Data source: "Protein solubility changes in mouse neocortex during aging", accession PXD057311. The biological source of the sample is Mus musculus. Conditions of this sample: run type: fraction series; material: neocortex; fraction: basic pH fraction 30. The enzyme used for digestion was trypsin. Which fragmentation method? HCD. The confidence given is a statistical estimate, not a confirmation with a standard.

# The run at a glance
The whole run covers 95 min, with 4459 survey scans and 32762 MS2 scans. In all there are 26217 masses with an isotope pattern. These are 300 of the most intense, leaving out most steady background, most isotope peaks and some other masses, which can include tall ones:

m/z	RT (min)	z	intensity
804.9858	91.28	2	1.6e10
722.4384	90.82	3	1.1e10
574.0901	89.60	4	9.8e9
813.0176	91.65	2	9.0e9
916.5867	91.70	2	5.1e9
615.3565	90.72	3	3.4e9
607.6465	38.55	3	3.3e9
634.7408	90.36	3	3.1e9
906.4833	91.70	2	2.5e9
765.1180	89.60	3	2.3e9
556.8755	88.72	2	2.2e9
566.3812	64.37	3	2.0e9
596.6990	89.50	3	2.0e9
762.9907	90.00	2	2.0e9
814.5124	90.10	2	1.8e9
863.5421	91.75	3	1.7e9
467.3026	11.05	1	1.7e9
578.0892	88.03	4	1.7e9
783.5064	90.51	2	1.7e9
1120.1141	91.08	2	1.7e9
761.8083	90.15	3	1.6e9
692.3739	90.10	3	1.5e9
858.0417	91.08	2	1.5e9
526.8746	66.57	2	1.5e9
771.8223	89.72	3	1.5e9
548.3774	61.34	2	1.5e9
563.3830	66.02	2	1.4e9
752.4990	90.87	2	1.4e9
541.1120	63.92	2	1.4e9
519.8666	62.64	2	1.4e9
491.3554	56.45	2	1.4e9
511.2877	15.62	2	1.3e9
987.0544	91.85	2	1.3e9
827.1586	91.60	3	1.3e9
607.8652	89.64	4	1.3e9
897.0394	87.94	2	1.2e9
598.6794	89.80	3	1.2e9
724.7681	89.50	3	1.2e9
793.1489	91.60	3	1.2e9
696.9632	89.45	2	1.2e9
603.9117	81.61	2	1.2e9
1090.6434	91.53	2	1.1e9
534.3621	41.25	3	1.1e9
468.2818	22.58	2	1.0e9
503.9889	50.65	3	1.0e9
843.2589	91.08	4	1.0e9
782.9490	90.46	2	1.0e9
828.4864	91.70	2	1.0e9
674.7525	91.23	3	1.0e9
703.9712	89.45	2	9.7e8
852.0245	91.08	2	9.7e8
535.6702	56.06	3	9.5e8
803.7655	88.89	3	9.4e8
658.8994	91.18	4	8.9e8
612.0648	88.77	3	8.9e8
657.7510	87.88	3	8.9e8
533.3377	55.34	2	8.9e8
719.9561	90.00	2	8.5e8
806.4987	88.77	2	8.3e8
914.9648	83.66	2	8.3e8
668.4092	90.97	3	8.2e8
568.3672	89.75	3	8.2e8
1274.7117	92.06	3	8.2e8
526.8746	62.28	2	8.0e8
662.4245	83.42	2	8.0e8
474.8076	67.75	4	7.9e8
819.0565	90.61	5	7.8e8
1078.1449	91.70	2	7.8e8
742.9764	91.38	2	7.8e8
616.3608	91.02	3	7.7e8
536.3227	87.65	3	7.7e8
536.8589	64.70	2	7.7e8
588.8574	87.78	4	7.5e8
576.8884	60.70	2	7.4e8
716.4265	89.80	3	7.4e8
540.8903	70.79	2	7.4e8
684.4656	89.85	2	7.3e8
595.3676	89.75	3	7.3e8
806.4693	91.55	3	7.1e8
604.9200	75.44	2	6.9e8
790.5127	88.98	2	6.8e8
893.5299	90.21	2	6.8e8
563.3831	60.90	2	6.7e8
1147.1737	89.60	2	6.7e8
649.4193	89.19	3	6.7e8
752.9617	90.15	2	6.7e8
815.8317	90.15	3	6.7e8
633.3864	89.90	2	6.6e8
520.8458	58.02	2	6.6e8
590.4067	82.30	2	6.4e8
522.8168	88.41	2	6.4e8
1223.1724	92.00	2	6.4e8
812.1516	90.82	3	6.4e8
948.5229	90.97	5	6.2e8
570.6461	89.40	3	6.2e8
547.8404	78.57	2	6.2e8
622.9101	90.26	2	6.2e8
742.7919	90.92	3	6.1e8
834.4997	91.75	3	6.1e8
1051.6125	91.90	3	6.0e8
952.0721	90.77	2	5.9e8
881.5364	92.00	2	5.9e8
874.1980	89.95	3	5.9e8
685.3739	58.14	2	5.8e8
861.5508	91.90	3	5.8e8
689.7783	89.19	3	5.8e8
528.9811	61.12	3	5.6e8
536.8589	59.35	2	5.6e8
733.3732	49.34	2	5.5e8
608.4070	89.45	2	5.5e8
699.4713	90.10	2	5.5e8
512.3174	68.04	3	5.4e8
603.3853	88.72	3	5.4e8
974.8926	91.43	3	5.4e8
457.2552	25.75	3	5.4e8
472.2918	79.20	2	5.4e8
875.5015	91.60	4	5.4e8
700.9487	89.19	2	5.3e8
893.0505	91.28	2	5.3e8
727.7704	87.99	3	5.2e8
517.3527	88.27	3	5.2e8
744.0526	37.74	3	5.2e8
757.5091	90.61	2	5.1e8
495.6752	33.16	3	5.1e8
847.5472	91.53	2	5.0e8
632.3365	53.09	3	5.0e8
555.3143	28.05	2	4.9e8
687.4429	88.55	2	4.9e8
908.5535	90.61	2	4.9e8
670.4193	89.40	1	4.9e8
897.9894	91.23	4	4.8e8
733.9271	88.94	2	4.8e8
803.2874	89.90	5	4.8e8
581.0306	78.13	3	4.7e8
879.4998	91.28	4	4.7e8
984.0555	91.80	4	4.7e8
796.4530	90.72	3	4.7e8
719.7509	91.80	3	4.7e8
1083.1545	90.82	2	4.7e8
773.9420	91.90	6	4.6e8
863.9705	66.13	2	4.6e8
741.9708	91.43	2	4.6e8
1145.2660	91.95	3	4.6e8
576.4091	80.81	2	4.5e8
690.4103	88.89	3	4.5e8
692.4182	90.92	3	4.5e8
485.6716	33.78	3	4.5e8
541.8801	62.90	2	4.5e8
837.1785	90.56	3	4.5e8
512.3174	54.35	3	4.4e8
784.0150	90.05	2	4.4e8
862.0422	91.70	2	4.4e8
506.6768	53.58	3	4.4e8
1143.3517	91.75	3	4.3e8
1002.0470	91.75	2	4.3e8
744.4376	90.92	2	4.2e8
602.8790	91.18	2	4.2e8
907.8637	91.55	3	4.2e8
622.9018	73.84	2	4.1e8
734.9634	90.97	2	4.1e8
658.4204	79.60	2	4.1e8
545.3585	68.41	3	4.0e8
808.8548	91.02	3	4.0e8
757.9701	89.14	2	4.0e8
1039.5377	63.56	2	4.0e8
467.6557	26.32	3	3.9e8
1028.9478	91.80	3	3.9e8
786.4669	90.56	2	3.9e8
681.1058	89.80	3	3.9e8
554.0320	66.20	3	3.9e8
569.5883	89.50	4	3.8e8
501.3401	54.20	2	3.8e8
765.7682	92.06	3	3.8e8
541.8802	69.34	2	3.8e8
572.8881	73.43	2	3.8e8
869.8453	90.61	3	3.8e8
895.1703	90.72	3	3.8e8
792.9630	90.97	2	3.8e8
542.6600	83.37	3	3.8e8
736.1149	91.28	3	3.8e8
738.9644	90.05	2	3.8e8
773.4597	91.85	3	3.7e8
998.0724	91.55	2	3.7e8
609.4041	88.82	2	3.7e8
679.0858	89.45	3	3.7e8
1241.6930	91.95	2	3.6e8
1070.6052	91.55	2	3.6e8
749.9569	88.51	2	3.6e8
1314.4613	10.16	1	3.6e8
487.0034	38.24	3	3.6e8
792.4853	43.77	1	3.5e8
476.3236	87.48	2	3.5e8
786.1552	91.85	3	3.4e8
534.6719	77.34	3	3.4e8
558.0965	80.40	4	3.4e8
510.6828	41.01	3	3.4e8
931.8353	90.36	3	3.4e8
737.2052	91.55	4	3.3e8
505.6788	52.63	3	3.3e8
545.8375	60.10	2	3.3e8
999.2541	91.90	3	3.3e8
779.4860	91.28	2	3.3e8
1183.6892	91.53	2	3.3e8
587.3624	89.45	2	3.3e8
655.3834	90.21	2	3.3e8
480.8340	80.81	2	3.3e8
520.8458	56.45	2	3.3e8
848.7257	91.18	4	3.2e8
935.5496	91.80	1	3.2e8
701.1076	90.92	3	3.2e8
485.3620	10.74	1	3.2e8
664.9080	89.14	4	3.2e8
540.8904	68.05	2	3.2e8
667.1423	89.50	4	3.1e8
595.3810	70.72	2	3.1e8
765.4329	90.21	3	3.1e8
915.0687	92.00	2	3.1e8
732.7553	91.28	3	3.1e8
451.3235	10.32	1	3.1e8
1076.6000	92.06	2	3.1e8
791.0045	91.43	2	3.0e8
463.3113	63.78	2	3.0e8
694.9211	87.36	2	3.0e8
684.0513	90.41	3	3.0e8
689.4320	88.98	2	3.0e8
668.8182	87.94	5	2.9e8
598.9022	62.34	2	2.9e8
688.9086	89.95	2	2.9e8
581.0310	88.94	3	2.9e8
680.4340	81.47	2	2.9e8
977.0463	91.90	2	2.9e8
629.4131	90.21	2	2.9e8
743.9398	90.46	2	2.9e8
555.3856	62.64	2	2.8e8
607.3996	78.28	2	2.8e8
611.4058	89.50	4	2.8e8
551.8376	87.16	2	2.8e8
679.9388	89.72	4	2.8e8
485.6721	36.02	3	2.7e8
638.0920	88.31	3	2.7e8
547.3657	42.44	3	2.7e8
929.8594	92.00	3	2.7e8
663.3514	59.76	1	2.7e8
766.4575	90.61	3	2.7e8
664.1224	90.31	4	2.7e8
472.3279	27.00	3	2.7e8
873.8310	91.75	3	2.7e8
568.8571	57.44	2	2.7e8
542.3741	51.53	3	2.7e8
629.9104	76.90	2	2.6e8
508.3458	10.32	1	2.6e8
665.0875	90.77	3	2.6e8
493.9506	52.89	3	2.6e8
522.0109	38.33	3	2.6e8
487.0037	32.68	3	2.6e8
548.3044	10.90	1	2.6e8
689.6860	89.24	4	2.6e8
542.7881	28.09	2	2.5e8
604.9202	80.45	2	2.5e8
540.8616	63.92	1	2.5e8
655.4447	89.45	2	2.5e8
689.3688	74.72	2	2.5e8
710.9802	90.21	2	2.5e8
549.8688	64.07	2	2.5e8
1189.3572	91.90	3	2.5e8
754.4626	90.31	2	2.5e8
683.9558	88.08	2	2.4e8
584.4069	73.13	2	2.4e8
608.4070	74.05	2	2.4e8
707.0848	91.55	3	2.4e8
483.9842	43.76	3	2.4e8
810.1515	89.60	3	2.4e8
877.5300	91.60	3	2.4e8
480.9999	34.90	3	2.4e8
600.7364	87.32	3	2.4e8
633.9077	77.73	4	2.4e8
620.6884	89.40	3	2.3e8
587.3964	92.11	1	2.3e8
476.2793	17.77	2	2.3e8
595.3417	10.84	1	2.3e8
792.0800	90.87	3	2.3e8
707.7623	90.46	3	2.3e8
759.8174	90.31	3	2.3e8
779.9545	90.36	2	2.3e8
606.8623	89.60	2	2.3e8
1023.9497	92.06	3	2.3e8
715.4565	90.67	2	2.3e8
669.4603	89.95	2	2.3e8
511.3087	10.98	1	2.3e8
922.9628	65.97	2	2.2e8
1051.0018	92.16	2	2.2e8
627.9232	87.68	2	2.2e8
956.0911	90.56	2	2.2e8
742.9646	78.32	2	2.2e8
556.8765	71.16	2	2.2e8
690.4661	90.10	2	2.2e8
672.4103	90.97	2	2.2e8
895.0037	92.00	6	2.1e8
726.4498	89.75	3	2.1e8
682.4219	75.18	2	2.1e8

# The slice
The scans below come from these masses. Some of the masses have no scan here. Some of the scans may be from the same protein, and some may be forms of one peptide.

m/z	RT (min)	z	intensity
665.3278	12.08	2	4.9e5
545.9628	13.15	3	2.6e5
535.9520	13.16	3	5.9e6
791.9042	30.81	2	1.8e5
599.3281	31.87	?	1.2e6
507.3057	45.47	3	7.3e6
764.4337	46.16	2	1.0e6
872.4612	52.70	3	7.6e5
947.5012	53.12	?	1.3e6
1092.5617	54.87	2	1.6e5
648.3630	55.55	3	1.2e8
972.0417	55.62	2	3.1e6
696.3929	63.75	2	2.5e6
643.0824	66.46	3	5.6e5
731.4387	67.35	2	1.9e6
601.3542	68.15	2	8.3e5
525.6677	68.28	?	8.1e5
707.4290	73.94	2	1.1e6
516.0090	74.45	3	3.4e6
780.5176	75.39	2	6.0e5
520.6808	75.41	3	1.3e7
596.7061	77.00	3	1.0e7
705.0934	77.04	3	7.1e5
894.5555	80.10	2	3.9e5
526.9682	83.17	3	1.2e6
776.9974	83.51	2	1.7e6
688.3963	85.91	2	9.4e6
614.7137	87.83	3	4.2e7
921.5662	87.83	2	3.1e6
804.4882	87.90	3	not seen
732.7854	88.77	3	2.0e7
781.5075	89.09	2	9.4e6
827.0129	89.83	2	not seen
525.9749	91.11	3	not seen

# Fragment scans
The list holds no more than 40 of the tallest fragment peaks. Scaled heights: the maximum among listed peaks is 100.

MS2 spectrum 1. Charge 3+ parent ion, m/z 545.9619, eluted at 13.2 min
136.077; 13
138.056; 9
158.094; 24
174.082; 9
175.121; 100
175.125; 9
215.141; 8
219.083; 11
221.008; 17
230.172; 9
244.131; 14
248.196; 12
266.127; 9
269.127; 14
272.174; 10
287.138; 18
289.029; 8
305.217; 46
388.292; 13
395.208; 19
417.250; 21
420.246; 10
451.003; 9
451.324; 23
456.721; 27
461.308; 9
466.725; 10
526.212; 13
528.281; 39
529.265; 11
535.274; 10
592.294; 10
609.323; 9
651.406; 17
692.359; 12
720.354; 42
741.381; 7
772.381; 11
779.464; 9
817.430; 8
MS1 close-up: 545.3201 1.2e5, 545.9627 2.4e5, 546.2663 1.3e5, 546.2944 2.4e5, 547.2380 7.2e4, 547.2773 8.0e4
Rank 1: [TMTpro]-DDGQHQAEK[TMTpro] (almost certain)
Annotation: 305.217 = whole tag, 420.246 = b1, 451.324 = y1, 535.274 = b2, 592.294 = b3, 651.406 = y3, 692.359 = a4, 720.354 = b4, 779.464 = y4

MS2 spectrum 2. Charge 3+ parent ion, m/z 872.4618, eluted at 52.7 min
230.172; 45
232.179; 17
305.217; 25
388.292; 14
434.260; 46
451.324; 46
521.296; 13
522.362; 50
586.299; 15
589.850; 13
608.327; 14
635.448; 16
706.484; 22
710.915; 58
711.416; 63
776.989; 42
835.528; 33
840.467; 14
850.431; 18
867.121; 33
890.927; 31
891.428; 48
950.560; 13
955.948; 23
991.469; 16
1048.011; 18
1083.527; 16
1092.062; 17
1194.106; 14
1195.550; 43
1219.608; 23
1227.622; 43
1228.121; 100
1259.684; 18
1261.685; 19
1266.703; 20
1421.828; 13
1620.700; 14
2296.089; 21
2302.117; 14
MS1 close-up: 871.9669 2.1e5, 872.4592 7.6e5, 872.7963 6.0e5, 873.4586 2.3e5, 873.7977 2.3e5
Rank 1: [TMTpro]-ESSQNTEDSRLNDEAIAK[TMTpro] (almost certain)
Annotation: 305.217 = whole tag, 434.260 = b1, 451.324 = y1, 521.296 = b2, 522.362 = y2, 608.327 = b3, 635.448 = y3, 706.484 = y4, 710.915 = y10++, 711.416 = y10++ isotope, 835.528 = y5, 850.431 = b5, 890.927 = b13++, 891.428 = b13++ isotope, 950.560 = y6, 1195.550 = b8

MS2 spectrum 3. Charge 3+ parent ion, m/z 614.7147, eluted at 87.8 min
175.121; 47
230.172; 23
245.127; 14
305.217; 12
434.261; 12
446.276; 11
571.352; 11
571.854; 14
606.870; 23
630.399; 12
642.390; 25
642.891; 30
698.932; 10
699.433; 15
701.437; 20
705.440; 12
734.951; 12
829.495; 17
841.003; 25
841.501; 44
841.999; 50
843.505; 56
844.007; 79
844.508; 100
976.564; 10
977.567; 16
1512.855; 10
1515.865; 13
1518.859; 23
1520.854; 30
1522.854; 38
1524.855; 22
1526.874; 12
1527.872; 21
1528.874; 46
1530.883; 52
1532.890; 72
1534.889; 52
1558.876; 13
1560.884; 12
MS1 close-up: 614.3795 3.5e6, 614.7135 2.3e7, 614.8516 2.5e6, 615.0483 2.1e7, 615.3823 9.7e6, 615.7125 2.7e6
Rank 1: [TMTpro]-EK[TMTpro]FQAALALSR (almost certain)
Annotation: 175.121 = y1, 245.127 = y2-NH3, 305.217 = whole tag, 434.261 = b1, 446.276 = y4, 571.352 = b4++, 571.854 = b4++ isotope, 606.870 = b5++, 630.399 = y6, 642.390 = b6++, 642.891 = b6++ isotope, 698.932 = b7++, 699.433 = b7++ isotope, 701.437 = y7, 829.495 = y8, 976.564 = y9

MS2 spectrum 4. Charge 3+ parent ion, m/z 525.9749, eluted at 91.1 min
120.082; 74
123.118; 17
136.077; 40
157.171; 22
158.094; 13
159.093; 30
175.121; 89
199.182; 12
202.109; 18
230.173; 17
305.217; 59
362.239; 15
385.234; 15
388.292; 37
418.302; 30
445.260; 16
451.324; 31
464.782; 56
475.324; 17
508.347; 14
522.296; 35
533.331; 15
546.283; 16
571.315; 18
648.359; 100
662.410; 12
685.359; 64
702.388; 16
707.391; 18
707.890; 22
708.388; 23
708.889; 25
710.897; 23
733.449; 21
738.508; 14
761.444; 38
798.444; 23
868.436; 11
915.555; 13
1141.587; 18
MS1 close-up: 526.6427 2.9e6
Rank 1: [TMTpro]-LDDLINWARR (almost certain)
Annotation: 158.094 = y1-NH3, 159.093 = imm W, 175.121 = y1, 305.217 = whole tag, 385.234 = y3-NH3, 418.302 = b1, 464.782 = y7++, 522.296 = y8++, 533.331 = b2, 571.315 = y4-NH3, 648.359 = b3, 685.359 = y5-NH3, 702.388 = y5, 733.449 = a4, 761.444 = b4, 798.444 = y6-NH3, 1141.587 = y9-NH3

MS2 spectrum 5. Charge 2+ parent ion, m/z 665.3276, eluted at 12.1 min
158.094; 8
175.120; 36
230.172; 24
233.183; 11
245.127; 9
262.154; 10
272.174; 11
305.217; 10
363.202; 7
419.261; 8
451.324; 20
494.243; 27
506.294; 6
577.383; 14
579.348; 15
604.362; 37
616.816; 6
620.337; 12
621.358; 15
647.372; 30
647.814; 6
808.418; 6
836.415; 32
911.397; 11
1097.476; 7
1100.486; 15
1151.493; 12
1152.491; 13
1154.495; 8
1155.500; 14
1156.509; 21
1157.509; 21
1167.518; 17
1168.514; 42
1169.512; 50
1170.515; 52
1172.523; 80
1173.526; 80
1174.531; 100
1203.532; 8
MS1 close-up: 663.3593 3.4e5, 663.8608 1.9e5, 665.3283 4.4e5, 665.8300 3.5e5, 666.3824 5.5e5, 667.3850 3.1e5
Rank 1: [TMTpro]-NSNSEMTSR (almost certain)
Annotation: 158.094 = y1-NH3, 175.120 = y1, 245.127 = y2-NH3, 262.154 = y2, 305.217 = whole tag, 363.202 = y3, 419.261 = b1, 494.243 = y4, 506.294 = b2, 620.337 = b3, 808.418 = a5, 836.415 = b5, 911.397 = y8

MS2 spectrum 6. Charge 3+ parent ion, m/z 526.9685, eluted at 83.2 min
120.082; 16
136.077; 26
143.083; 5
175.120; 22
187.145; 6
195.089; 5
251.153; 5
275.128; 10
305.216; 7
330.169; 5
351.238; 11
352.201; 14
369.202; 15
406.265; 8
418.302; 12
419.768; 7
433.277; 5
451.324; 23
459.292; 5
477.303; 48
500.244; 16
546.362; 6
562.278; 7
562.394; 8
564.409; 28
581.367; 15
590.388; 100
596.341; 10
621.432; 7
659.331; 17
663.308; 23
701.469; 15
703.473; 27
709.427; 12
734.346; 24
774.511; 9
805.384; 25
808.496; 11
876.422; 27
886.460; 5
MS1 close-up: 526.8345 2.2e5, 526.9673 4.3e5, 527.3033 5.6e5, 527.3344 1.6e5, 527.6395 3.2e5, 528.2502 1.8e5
Rank 1: [TMTpro]-TALIAAAYMGHR (almost certain)
Annotation: 136.077 = imm Y, 143.083 = int. AA, 175.120 = y1, 195.089 = int. GH, 305.216 = whole tag, 369.202 = y3, 406.265 = b1, 459.292 = b2-H2O, 477.303 = b2, 500.244 = y4, 562.394 = a3, 590.388 = b3, 663.308 = y5, 703.473 = b4, 734.346 = y6, 774.511 = b5, 805.384 = y7, 876.422 = y8

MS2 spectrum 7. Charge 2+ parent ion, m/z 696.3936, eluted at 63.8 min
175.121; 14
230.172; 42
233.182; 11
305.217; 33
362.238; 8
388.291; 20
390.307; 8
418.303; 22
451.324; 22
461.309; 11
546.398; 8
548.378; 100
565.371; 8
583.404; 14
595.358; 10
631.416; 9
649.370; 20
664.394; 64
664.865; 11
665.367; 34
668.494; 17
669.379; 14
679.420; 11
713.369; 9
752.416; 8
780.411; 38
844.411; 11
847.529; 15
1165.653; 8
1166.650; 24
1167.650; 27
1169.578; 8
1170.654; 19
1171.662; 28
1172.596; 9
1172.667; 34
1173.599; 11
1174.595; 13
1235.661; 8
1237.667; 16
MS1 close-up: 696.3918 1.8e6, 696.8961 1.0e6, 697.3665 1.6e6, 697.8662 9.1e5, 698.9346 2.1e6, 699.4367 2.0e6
Rank 1: [TMTpro]-GMGYMPK[TMTpro] (less likely); alternatively [TMTpro]-GM[Oxidation]GFMPK[TMTpro] (less likely)
Different peptides fit this precursor.
Annotation (best match): 305.217 = whole tag, 362.238 = b1, 451.324 = y1, 548.378 = y2, 679.420 = y3, 713.369 = b4, 844.411 = b5

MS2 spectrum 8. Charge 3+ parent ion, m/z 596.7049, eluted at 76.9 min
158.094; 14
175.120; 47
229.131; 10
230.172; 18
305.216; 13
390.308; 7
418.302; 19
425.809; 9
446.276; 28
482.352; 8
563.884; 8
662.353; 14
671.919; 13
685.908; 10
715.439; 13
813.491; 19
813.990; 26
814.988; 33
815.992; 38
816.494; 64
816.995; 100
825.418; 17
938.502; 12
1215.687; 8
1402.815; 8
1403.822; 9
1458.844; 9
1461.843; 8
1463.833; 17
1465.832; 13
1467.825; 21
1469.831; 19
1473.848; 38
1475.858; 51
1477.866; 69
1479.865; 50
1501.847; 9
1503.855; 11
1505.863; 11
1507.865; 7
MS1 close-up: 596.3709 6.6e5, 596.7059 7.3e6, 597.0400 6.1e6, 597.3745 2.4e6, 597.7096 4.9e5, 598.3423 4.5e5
Rank 1: [TMTpro]-IK[TMTpro]LYSESLAR (almost certain)
Annotation: 158.094 = y1-NH3, 175.120 = y1, 229.131 = y2-NH3, 305.216 = whole tag, 390.308 = a1, 418.302 = b1, 425.809 = b2++, 446.276 = y4, 482.352 = b3++, 563.884 = b4++, 662.353 = y6, 671.919 = b6++, 685.908 = y9++, 715.439 = b7++, 825.418 = y7, 938.502 = y8

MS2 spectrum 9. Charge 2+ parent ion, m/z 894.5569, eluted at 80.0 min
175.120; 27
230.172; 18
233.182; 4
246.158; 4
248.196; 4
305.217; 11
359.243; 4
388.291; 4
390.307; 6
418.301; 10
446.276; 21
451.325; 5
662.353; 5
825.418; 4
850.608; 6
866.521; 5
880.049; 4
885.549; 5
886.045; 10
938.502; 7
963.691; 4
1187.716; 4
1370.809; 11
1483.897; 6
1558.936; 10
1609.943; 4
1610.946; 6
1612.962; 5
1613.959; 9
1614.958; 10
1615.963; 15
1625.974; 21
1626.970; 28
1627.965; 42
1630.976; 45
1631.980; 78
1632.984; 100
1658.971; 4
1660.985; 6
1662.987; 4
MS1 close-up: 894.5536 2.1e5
Same neutral mass as scan 8, in a different charge state, but 3 min later. The peaks in common include that scan's b1, y1, y4, y6, y7 and y8.
Rank 1: [TMTpro]-IK[TMTpro]LYSESLAR (almost certain)
Annotation: 175.120 = y1, 246.158 = y2, 305.217 = whole tag, 359.243 = y3, 390.307 = a1, 418.301 = b1, 446.276 = y4, 662.353 = y6, 825.418 = y7, 850.608 = b2, 885.549 = precursor-H2O++, 886.045 = precursor-NH3++, 938.502 = y8, 963.691 = b3, 1370.809 = y9

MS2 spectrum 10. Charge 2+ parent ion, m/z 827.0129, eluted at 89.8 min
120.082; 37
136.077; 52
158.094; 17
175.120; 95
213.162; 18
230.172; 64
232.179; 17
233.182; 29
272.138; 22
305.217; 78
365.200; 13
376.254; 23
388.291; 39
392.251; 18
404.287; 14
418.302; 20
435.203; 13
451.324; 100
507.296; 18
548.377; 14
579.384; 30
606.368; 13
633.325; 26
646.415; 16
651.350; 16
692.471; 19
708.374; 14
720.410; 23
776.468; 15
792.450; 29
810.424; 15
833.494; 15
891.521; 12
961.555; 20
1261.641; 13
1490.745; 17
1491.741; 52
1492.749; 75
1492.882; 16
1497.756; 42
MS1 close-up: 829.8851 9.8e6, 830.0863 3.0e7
Rank 1: [TMTpro]-AMVNLQIQK[TMTpro] (almost certain)
Annotation: 305.217 = whole tag, 376.254 = b1, 451.324 = y1, 507.296 = b2, 579.384 = y2, 606.368 = b3, 692.471 = y3, 720.410 = b4, 833.494 = b5, 961.555 = b6

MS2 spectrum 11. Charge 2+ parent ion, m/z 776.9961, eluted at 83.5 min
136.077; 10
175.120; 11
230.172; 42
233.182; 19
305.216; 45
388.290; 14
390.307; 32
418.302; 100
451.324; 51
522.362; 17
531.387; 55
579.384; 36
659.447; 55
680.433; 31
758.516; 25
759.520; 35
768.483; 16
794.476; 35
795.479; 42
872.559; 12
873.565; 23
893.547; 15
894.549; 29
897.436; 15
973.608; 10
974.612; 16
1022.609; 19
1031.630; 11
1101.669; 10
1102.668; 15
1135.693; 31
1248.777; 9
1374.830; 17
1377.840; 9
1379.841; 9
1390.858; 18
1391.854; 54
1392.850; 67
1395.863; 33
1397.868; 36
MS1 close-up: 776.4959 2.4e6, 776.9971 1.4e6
Rank 1: [TMTpro]-LLQVNTGAK[TMTpro] at M+1 (highly likely)
Annotation: 305.216 = whole tag, 390.307 = a1, 418.302 = b1, 451.324 = y1, 522.362 = y2, 531.387 = b2, 579.384 = y3, 659.447 = b3, 680.433 = y4, 758.516 = b4, 759.520 = b4 isotope, 794.476 = y5, 795.479 = y5 isotope, 872.559 = b5, 873.565 = b5 isotope, 893.547 = y6, 894.549 = y6 isotope, 973.608 = b6, 1101.669 = b8
Further peaks fit a co-eluting peptide: [TMTpro]-LIMQALGAK[TMTpro] (2+, m/z 776.99): 974.612 = b6, 1022.609 = y7, 1031.630 = b7, 1102.668 = b8, 1135.693 = y8

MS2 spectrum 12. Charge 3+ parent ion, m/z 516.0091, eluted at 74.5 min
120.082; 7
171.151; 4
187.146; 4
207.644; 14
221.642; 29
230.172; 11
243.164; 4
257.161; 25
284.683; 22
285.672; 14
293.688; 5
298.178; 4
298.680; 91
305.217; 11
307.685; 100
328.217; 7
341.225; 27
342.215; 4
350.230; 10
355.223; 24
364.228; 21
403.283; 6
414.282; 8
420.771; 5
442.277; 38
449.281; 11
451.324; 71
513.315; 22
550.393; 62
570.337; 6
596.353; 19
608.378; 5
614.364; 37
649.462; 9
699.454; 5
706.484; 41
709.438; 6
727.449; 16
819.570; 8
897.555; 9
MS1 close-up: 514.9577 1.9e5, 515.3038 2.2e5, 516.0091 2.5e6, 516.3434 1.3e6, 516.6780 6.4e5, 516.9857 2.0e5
Rank 1: [TMTpro]-HATLLGVVK[TMTpro] (almost certain)
Annotation: 221.642 = b1++, 257.161 = b2++, 298.680 = b3-H2O++, 305.217 = whole tag, 307.685 = b3++, 355.223 = b4-H2O++, 364.228 = b4++, 414.282 = a1, 420.771 = b5++, 442.277 = b1, 449.281 = b6++, 451.324 = y1, 513.315 = b2, 550.393 = y2, 596.353 = b3-H2O, 614.364 = b3, 649.462 = y3, 699.454 = a4, 706.484 = y4, 709.438 = b4-H2O, 727.449 = b4, 819.570 = y5, 897.555 = b6

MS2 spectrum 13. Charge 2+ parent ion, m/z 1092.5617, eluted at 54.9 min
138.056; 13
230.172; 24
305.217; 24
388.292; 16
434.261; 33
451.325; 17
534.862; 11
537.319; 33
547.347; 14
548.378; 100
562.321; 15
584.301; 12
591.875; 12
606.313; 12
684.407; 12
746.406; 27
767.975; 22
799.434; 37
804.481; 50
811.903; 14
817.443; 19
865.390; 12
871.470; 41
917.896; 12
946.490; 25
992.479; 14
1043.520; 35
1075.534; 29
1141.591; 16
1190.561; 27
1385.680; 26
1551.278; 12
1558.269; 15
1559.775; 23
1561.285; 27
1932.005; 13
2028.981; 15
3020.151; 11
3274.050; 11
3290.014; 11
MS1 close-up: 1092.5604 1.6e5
Rank 1: [TMTpro]-EIHDVAGDGDSLGSPGPTR (highly likely)
Annotation: 305.217 = whole tag, 434.261 = b1, 547.347 = b2, 684.407 = b3, 799.434 = b4, 871.470 = y9, 1043.520 = y11, 1141.591 = b8, 1385.680 = y15

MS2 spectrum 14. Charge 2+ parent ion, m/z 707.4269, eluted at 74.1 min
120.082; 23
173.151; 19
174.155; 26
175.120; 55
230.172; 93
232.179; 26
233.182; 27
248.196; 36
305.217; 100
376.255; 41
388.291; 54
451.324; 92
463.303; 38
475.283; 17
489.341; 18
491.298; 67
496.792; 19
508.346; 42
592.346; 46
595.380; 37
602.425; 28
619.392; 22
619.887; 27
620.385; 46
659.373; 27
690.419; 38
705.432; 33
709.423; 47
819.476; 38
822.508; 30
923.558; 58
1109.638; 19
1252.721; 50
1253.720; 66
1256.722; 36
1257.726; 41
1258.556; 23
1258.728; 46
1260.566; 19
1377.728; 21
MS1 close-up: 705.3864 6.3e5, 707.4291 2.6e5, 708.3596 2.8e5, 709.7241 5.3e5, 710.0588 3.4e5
Rank 1: [TMTpro]-WTLNSGK[TMTpro] (almost certain)
Annotation: 305.217 = whole tag, 451.324 = y1, 463.303 = a1, 491.298 = b1, 508.346 = y2, 592.346 = b2, 595.380 = y3, 705.432 = b3, 709.423 = y4, 819.476 = b4, 822.508 = y5, 923.558 = y6

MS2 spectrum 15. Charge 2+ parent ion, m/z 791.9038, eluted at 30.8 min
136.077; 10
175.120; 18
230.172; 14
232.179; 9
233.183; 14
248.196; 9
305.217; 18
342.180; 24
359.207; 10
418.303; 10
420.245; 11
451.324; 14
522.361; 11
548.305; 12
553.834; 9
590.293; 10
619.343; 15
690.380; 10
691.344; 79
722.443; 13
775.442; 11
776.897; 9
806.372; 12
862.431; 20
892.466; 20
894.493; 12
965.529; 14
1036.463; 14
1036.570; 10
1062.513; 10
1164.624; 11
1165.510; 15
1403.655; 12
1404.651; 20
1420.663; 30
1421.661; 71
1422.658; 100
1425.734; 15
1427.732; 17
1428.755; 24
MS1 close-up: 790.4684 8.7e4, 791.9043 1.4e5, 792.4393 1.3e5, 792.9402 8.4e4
Rank 1: [TMTpro]-LETEDTSGSPSR (almost certain)
Annotation: 175.120 = y1, 305.217 = whole tag, 342.180 = y3-NH3, 359.207 = y3, 418.303 = b1, 590.293 = y6, 691.344 = y7, 806.372 = y8, 892.466 = b5, 1036.463 = y10, 1165.510 = y11

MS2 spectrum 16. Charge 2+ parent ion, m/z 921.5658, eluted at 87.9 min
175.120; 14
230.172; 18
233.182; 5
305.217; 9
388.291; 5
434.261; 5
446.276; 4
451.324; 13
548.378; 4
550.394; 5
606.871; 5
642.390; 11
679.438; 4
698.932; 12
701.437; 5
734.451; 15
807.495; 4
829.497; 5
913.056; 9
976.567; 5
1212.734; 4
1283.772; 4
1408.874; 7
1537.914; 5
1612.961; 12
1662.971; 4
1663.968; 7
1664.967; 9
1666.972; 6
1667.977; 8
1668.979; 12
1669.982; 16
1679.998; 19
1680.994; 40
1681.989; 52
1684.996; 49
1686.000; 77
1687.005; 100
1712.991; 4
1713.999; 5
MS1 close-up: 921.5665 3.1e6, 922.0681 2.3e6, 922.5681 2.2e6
Same neutral mass as scan 3, in a different charge state and at about the same time. Recurring here: that scan's b5++, b6++, b7++, y1, y4, y7, y8 and y9.
Rank 1: [TMTpro]-EK[TMTpro]FQAALALSR (almost certain)
Annotation: 175.120 = y1, 305.217 = whole tag, 434.261 = b1, 446.276 = y4, 606.871 = b5++, 642.390 = b6++, 698.932 = b7++, 701.437 = y7, 734.451 = b8++, 829.497 = y8, 913.056 = precursor-NH3++, 976.567 = y9, 1212.734 = b5, 1283.772 = b6, 1408.874 = y10

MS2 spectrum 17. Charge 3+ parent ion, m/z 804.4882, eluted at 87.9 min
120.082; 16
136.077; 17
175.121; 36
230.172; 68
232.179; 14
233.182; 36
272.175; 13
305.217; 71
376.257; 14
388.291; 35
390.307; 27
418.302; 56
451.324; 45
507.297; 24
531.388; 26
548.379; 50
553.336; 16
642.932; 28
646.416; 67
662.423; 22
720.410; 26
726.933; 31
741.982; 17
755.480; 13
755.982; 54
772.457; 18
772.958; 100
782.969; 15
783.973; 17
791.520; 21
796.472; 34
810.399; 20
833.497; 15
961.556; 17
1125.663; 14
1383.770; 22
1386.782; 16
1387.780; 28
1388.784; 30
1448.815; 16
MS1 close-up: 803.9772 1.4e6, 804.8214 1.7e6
Relative to scan 10, this peptide measures about 758.43 Da heavier. Shared peaks include scan 10's b1, b2, b4, b5, b6 and y1.
Rank 1: [TMTpro]-AMVNLQIQK[TMTpro]DNPK[TMTpro] (almost certain)
Annotation: 305.217 = whole tag, 376.257 = b1, 451.324 = y1, 507.297 = b2, 548.379 = y2, 662.423 = y3, 720.410 = b4, 833.497 = b5, 961.556 = b6

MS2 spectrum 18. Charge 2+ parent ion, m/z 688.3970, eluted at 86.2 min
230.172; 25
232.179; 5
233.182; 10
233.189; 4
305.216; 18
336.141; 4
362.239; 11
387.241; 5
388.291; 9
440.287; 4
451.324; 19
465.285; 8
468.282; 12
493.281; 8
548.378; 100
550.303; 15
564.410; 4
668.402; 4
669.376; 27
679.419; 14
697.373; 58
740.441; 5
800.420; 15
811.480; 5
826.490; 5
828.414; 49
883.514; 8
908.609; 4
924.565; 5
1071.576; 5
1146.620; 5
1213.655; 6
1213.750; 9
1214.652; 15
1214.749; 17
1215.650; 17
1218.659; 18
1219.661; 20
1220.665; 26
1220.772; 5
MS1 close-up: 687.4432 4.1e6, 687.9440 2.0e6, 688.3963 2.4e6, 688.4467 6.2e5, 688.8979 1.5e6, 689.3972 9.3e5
Rank 1: [TMTpro]-GMGFMPK[TMTpro] (almost certain)
Annotation: 305.216 = whole tag, 336.141 = int. MGF, 362.239 = b1, 451.324 = y1, 465.285 = a2, 493.281 = b2, 548.378 = y2, 550.303 = b3, 669.376 = a4, 679.419 = y3, 697.373 = b4, 800.420 = a5, 826.490 = y4, 828.414 = b5, 883.514 = y5

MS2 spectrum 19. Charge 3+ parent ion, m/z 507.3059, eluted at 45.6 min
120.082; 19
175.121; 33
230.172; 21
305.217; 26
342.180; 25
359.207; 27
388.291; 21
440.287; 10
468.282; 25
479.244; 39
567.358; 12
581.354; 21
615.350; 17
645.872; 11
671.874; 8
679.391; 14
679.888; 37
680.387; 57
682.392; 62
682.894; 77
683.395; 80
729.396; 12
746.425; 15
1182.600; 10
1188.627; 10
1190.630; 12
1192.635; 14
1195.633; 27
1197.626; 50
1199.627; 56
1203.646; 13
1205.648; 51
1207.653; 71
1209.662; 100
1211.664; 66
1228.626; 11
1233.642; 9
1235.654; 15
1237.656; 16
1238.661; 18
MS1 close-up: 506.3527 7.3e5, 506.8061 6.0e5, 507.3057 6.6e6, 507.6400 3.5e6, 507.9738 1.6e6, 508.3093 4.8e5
Rank 1: [TMTpro]-YFNK[TMTpro]PSR (almost certain)
Annotation: 120.082 = imm F, 175.121 = y1, 305.217 = whole tag, 342.180 = y3-NH3, 359.207 = y3, 440.287 = a1, 468.282 = b1, 581.354 = b4++, 615.350 = b2, 729.396 = b3

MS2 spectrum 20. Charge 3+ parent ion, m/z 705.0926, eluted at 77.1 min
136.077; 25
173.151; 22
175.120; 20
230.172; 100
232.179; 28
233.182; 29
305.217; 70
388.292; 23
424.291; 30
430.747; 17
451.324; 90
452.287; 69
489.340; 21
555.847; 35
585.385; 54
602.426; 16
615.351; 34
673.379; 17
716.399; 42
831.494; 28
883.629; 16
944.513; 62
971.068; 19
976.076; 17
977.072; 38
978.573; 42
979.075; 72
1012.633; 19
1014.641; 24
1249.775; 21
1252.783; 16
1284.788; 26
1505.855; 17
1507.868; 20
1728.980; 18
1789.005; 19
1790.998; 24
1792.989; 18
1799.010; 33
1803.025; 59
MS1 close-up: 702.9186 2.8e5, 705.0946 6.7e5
Rank 1: [TMTpro]-FYTIDTGQK[TMTpro]K[TMTpro] (almost certain)
Annotation: 136.077 = imm Y, 305.217 = whole tag, 424.291 = a1, 451.324 = y1, 452.287 = b1, 585.385 = y5++, 615.351 = b2, 716.399 = b3, 831.494 = y9++, 883.629 = y2, 944.513 = b5, 1284.788 = y6

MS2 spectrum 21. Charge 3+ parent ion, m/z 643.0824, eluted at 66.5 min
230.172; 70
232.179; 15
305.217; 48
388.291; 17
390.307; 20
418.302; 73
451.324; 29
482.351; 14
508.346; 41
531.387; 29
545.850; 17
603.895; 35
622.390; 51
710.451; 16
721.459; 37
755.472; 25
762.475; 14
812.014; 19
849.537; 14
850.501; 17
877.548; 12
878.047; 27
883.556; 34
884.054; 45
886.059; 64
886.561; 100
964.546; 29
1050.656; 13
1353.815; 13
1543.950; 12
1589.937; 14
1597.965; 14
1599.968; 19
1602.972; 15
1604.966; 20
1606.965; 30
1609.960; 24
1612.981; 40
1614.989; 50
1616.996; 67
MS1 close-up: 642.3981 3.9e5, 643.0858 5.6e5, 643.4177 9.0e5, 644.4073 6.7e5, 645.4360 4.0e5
Rank 1: [TMTpro]-ILK[TMTpro]NEVNGK[TMTpro] (almost certain)
Annotation: 305.217 = whole tag, 390.307 = a1, 418.302 = b1, 451.324 = y1, 482.351 = b3++, 508.346 = y2, 531.387 = b2, 603.895 = b5++, 622.390 = y3, 710.451 = b7++, 721.459 = y4, 755.472 = y8++, 850.501 = y5, 964.546 = y6

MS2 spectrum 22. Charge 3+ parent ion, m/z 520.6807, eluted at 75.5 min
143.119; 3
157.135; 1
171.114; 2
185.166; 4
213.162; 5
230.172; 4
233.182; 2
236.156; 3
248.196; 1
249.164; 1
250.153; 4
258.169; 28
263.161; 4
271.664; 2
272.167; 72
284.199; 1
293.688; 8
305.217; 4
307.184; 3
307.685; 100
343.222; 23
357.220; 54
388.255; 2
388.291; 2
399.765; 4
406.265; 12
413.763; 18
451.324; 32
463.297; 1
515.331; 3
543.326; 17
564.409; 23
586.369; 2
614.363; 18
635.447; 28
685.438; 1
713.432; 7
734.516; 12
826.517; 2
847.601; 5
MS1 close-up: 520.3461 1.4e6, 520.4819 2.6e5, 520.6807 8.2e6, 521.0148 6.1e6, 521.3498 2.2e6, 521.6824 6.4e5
Rank 1: [TMTpro]-THAVLVALK[TMTpro] (almost certain)
Annotation: 143.119 = int. AV-CO, 171.114 = int. AV, 185.166 = int. VL-CO, 213.162 = int. VL, 263.161 = b2-H2O++, 272.167 = b2++, 284.199 = int. AVL, 305.217 = whole tag, 307.685 = b3++, 357.220 = b4++, 406.265 = b1, 413.763 = b5++, 451.324 = y1, 463.297 = b6++, 515.331 = a2, 543.326 = b2, 564.409 = y2, 586.369 = a3, 614.363 = b3, 635.447 = y3, 685.438 = a4, 713.432 = b4, 734.516 = y4, 826.517 = b5, 847.601 = y5

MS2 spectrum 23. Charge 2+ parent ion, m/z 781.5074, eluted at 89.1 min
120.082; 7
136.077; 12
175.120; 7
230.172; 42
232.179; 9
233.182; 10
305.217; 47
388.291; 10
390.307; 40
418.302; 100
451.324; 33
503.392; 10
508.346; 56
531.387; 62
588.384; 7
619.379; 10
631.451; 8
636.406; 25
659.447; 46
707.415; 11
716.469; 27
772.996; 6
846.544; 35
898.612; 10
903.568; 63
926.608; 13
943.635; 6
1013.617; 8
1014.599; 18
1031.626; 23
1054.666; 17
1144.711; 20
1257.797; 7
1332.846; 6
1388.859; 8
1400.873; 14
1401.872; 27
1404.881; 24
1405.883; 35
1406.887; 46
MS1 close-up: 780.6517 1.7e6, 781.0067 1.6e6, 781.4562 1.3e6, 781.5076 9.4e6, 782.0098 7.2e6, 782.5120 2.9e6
Rank 1: [TMTpro]-LIQGPLQGK[TMTpro] (almost certain)
Annotation: 305.217 = whole tag, 390.307 = a1, 418.302 = b1, 451.324 = y1, 503.392 = a2, 508.346 = y2, 531.387 = b2, 619.379 = y3-NH3, 631.451 = a3, 636.406 = y3, 659.447 = b3, 716.469 = b4, 772.996 = precursor-NH3++, 846.544 = y5, 898.612 = a6, 903.568 = y6, 926.608 = b6, 1014.599 = y7-NH3, 1031.626 = y7, 1054.666 = b7, 1144.711 = y8

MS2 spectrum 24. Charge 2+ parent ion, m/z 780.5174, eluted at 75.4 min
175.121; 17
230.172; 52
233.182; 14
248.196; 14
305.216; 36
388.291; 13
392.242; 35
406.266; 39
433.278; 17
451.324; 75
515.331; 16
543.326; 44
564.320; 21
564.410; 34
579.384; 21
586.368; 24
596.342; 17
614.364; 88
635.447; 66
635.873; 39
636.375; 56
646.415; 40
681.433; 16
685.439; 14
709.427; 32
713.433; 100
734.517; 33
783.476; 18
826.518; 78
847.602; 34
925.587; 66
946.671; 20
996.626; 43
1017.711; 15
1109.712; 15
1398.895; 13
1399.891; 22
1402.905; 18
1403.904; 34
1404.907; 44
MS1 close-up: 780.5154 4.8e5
Same neutral mass as scan 22, in a different charge state and at about the same time. Shared peaks include that scan's b3, b4, b5, y1, y2, y3, y4 and y5.
Rank 1: [TMTpro]-THAVLVALK[TMTpro] (almost certain)
Annotation: 305.216 = whole tag, 406.266 = b1, 451.324 = y1, 515.331 = a2, 543.326 = b2, 564.410 = y2, 586.368 = a3, 614.364 = b3, 635.447 = y3, 685.439 = a4, 713.433 = b4, 734.517 = y4, 826.518 = b5, 847.602 = y5, 925.587 = b6, 946.671 = y6, 996.626 = b7, 1017.711 = y7, 1109.712 = b8

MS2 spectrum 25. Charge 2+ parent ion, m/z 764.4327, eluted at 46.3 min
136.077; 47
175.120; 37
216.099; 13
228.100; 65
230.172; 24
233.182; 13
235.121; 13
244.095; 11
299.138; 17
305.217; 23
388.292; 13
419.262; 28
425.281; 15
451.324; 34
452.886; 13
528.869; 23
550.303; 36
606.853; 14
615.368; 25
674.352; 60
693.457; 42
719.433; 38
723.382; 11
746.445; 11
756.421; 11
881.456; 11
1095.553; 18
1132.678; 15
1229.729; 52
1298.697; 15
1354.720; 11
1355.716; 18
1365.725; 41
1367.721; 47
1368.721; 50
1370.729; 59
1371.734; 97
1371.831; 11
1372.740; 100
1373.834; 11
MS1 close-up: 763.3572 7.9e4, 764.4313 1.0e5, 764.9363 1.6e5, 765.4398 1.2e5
Rank 1: [Acetyl]-ANAPGPEIREK[TMTpro] (highly likely)
Annotation: 228.100 = b2, 299.138 = b3, 305.217 = whole tag, 451.324 = y1, 606.853 = y8-NH3++, 615.368 = y8++, 1132.678 = y7, 1229.729 = y8

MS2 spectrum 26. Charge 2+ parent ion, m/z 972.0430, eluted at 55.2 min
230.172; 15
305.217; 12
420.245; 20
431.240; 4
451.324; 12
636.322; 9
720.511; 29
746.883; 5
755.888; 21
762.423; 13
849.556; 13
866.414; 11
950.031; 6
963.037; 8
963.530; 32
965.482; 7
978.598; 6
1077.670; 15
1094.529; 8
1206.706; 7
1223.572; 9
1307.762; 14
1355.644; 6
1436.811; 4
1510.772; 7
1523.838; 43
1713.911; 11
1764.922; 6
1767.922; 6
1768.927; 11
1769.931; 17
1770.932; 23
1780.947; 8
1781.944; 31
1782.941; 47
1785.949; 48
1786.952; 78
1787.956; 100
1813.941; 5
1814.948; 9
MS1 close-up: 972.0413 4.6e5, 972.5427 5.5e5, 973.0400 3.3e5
Rank 1: [TMTpro]-DSETEVEELRK[TMTpro] (almost certain)
Annotation: 305.217 = whole tag, 420.245 = b1, 451.324 = y1, 636.322 = b3, 720.511 = y3, 746.883 = b10++, 762.423 = y10++, 849.556 = y4, 866.414 = b5, 963.037 = precursor-H2O++, 963.530 = precursor-NH3++, 965.482 = b6, 978.598 = y5, 1077.670 = y6, 1094.529 = b7, 1206.706 = y7, 1223.572 = b8, 1307.762 = y8, 1436.811 = y9, 1523.838 = y10

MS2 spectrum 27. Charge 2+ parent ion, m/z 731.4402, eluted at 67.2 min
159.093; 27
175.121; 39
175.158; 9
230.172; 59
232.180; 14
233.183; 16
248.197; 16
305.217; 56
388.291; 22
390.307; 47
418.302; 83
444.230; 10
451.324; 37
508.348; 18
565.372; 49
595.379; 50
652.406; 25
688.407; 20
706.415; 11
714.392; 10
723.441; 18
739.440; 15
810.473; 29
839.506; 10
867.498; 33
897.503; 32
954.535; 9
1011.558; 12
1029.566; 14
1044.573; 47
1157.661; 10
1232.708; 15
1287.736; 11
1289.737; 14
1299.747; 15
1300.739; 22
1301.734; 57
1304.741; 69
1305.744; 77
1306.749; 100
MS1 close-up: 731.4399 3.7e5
Rank 1: [TMTpro]-LFSSQSGK[TMTpro] (almost certain)
Annotation: 305.217 = whole tag, 390.307 = a1, 418.302 = b1, 451.324 = y1, 508.348 = y2, 565.372 = b2, 595.379 = y3, 652.406 = b3, 706.415 = y4-NH3, 723.441 = y4, 739.440 = b4, 810.473 = y5, 839.506 = a5, 867.498 = b5, 897.503 = y6, 954.535 = b6, 1011.558 = b7, 1044.573 = y7

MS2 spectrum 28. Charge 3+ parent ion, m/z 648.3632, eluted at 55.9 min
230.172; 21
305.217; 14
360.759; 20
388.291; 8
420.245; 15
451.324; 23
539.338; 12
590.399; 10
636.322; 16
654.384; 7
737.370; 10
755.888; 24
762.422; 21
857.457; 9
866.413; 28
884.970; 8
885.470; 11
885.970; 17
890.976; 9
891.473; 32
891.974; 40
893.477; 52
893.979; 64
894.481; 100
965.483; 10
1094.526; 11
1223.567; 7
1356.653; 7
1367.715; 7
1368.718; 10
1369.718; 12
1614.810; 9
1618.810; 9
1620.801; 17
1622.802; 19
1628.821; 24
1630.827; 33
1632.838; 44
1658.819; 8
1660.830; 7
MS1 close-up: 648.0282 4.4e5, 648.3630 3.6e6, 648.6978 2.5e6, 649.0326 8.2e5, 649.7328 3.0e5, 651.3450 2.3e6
Same neutral mass as scan 26, at another charge. Shared peaks include that scan's b1, b3, b5, b6, b7, b8, y1 and y10++.
Rank 1: [TMTpro]-DSETEVEELRK[TMTpro] (almost certain)
Annotation: 305.217 = whole tag, 360.759 = y3++, 420.245 = b1, 451.324 = y1, 539.338 = y6++, 590.399 = y2-NH3, 636.322 = b3, 654.384 = y8++, 737.370 = b4, 762.422 = y10++, 866.413 = b5, 965.483 = b6, 1094.526 = b7, 1223.567 = b8

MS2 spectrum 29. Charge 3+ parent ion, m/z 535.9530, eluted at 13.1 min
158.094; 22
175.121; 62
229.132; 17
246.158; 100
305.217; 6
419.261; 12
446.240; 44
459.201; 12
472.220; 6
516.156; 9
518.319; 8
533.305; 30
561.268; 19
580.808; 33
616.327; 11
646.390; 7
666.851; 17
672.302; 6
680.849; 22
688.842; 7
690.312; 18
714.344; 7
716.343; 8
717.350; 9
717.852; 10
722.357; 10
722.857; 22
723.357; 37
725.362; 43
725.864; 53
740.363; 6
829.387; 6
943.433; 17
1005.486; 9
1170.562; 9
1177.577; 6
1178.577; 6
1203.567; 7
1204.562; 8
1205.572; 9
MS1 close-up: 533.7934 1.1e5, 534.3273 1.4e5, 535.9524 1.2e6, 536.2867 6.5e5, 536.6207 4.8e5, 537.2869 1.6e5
Rank 1: [TMTpro]-NNLNREDAEAR (almost certain)
Annotation: 158.094 = y1-NH3, 175.121 = y1, 229.132 = y2-NH3, 246.158 = y2, 305.217 = whole tag, 419.261 = b1, 446.240 = y4, 472.220 = y8-NH3++, 533.305 = b2, 561.268 = y5, 580.808 = b7++, 616.327 = b8++, 646.390 = b3, 672.302 = y6-H2O, 680.849 = b9++, 690.312 = y6, 829.387 = y7-NH3, 943.433 = y8-NH3, 1170.562 = y10-NH3

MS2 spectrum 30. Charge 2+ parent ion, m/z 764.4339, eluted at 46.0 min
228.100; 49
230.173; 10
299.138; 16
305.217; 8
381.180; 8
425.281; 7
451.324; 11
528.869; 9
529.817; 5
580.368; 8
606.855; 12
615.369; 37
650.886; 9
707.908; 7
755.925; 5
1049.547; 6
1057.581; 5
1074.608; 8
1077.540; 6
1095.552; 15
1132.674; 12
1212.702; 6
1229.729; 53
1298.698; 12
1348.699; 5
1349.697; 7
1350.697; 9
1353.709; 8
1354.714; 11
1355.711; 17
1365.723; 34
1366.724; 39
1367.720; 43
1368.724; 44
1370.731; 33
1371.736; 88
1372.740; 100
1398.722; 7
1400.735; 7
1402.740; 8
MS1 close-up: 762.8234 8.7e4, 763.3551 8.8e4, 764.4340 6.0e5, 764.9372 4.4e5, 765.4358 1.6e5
Same precursor as scan 25 and at about the same time. Shared peaks include that scan's b2, b3, y1, y7, y8 and y8++.
Rank 1: [Acetyl]-ANAPGPEIREK[TMTpro] (almost certain)
Annotation: 228.100 = b2, 299.138 = b3, 305.217 = whole tag, 381.180 = int. PGPE, 451.324 = y1, 529.817 = y6-NH3++, 580.368 = y2, 606.855 = y8-NH3++, 615.369 = y8++, 650.886 = y9++, 707.908 = y10++, 755.925 = precursor-NH3++, 1049.547 = a10, 1077.540 = b10, 1132.674 = y7, 1212.702 = y8-NH3, 1229.729 = y8

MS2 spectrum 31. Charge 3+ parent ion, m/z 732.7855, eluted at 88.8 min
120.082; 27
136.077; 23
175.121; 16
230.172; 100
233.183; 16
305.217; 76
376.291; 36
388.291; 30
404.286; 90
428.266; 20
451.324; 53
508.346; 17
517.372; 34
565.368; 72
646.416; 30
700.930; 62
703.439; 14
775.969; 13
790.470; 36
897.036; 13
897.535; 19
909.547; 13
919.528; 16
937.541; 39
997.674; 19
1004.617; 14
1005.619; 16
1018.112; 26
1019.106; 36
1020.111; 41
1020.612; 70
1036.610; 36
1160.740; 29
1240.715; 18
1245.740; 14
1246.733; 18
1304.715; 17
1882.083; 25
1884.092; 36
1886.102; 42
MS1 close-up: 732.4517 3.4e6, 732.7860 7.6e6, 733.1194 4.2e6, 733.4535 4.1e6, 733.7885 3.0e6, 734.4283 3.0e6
Rank 1: [TMTpro]-VIEGSFVYK[TMTpro]GGK[TMTpro] (almost certain)
Annotation: 120.082 = imm F, 136.077 = imm Y, 305.217 = whole tag, 376.291 = a1, 404.286 = b1, 451.324 = y1, 508.346 = y2, 517.372 = b2, 565.368 = y3, 646.416 = b3, 703.439 = b4, 775.969 = y9++, 790.470 = b5, 897.036 = y11++, 897.535 = y11++ isotope, 909.547 = a6, 919.528 = b6-H2O, 937.541 = b6, 997.674 = y4, 1036.610 = b7, 1160.740 = y5

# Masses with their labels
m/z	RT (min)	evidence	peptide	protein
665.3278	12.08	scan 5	[TMTpro]-NSNSEMTSR	Ranbp2
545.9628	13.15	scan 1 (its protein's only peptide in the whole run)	[TMTpro]-DDGQHQAEK[TMTpro]	Dock2 (rests on one peptide)
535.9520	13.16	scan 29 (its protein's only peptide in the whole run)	[TMTpro]-NNLNREDAEAR	Dcakd (rests on one peptide)
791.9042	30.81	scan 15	[TMTpro]-LETEDTSGSPSR	Lmnb2
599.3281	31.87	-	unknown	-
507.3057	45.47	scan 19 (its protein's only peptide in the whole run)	[TMTpro]-YFNK[TMTpro]PSR	Myorg (rests on one peptide)
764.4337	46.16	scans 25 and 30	[Acetyl]-ANAPGPEIREK[TMTpro]	Kifbp
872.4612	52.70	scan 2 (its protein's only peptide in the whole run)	[TMTpro]-ESSQNTEDSRLNDEAIAK[TMTpro]	Rfc1 (rests on one peptide)
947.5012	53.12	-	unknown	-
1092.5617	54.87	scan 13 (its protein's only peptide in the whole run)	[TMTpro]-EIHDVAGDGDSLGSPGPTR	Cep170b (rests on one peptide)
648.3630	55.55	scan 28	[TMTpro]-DSETEVEELRK[TMTpro]	Oxr1
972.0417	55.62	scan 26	[TMTpro]-DSETEVEELRK[TMTpro]	Oxr1
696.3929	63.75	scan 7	[TMTpro]-GMGYMPK[TMTpro] (only a guess)	-
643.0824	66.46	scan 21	[TMTpro]-ILK[TMTpro]NEVNGK[TMTpro]	Ranbp2
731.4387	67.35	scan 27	[TMTpro]-LFSSQSGK[TMTpro]	Ranbp2
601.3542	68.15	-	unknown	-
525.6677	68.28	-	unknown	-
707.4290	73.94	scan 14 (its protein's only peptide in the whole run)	[TMTpro]-WTLNSGK[TMTpro]	Ppp1r18 (rests on one peptide)
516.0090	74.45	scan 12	[TMTpro]-HATLLGVVK[TMTpro]	Herc1
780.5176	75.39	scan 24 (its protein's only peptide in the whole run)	[TMTpro]-THAVLVALK[TMTpro]	Psma1 (rests on one peptide)
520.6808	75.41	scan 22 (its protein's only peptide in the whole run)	[TMTpro]-THAVLVALK[TMTpro]	Psma1 (rests on one peptide)
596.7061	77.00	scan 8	[TMTpro]-IK[TMTpro]LYSESLAR	Gdi2 (or a close relative)
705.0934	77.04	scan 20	[TMTpro]-FYTIDTGQK[TMTpro]K[TMTpro]	Oxr1
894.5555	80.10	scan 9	[TMTpro]-IK[TMTpro]LYSESLAR	Gdi2 (or a close relative)
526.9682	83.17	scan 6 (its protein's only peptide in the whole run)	[TMTpro]-TALIAAAYMGHR	Ankrd50 (rests on one peptide)
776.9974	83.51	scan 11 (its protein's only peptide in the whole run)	[TMTpro]-LLQVNTGAK[TMTpro] at M+1	Eml5 (rests on one peptide)
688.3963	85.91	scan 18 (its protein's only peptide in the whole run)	[TMTpro]-GMGFMPK[TMTpro]	Coro6 (or a close relative) (rests on one peptide)
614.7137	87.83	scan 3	[TMTpro]-EK[TMTpro]FQAALALSR	Kifbp
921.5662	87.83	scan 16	[TMTpro]-EK[TMTpro]FQAALALSR	Kifbp
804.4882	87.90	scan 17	[TMTpro]-AMVNLQIQK[TMTpro]DNPK[TMTpro]	Cisd1
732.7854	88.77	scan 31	[TMTpro]-VIEGSFVYK[TMTpro]GGK[TMTpro]	Gdi2
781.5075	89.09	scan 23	[TMTpro]-LIQGPLQGK[TMTpro]	Herc1
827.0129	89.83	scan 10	[TMTpro]-AMVNLQIQK[TMTpro]	Cisd1
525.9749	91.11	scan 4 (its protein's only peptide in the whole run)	[TMTpro]-LDDLINWARR	Ndufs7 (rests on one peptide)

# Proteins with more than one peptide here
- Scans 3, 16, 25 and 30: 2 peptides of KIF-binding protein (Kifbp, Q6ZPU9). These scans cover residues 2-21 of its 617 residues.
- Scans 5, 21 and 27: 3 peptides of E3 SUMO-protein ligase RanBP2 (Ranbp2, Q9ERU9). These scans cover residues 1815-1822, 1899-1907 and 2393-2401 of its 3053 residues.
- Scans 8, 9 and 31: 2 peptides of Rab GDP dissociation inhibitor beta (Gdi2, Q61598). These scans cover residues 104-115 and 209-218 of its 445 residues. 1 of the peptides could also come from a close relative.
- Scans 10 and 17: 2 peptides of CDGSH iron-sulfur domain-containing protein 1 (Cisd1, Q91WS0). These scans cover residues 43-55 of its 108 residues.
- Scans 12 and 23: 2 peptides of HECT-type E3 ubiquitin transferase (Herc1, E9PZP8). These scans cover residues 503-511 and 2329-2337 of its 4859 residues.
- Scans 20, 26 and 28: 2 peptides of Oxidation resistance protein 1 (Oxr1, Q4KMM3). These scans cover residues 70-79 and 487-497 of its 866 residues.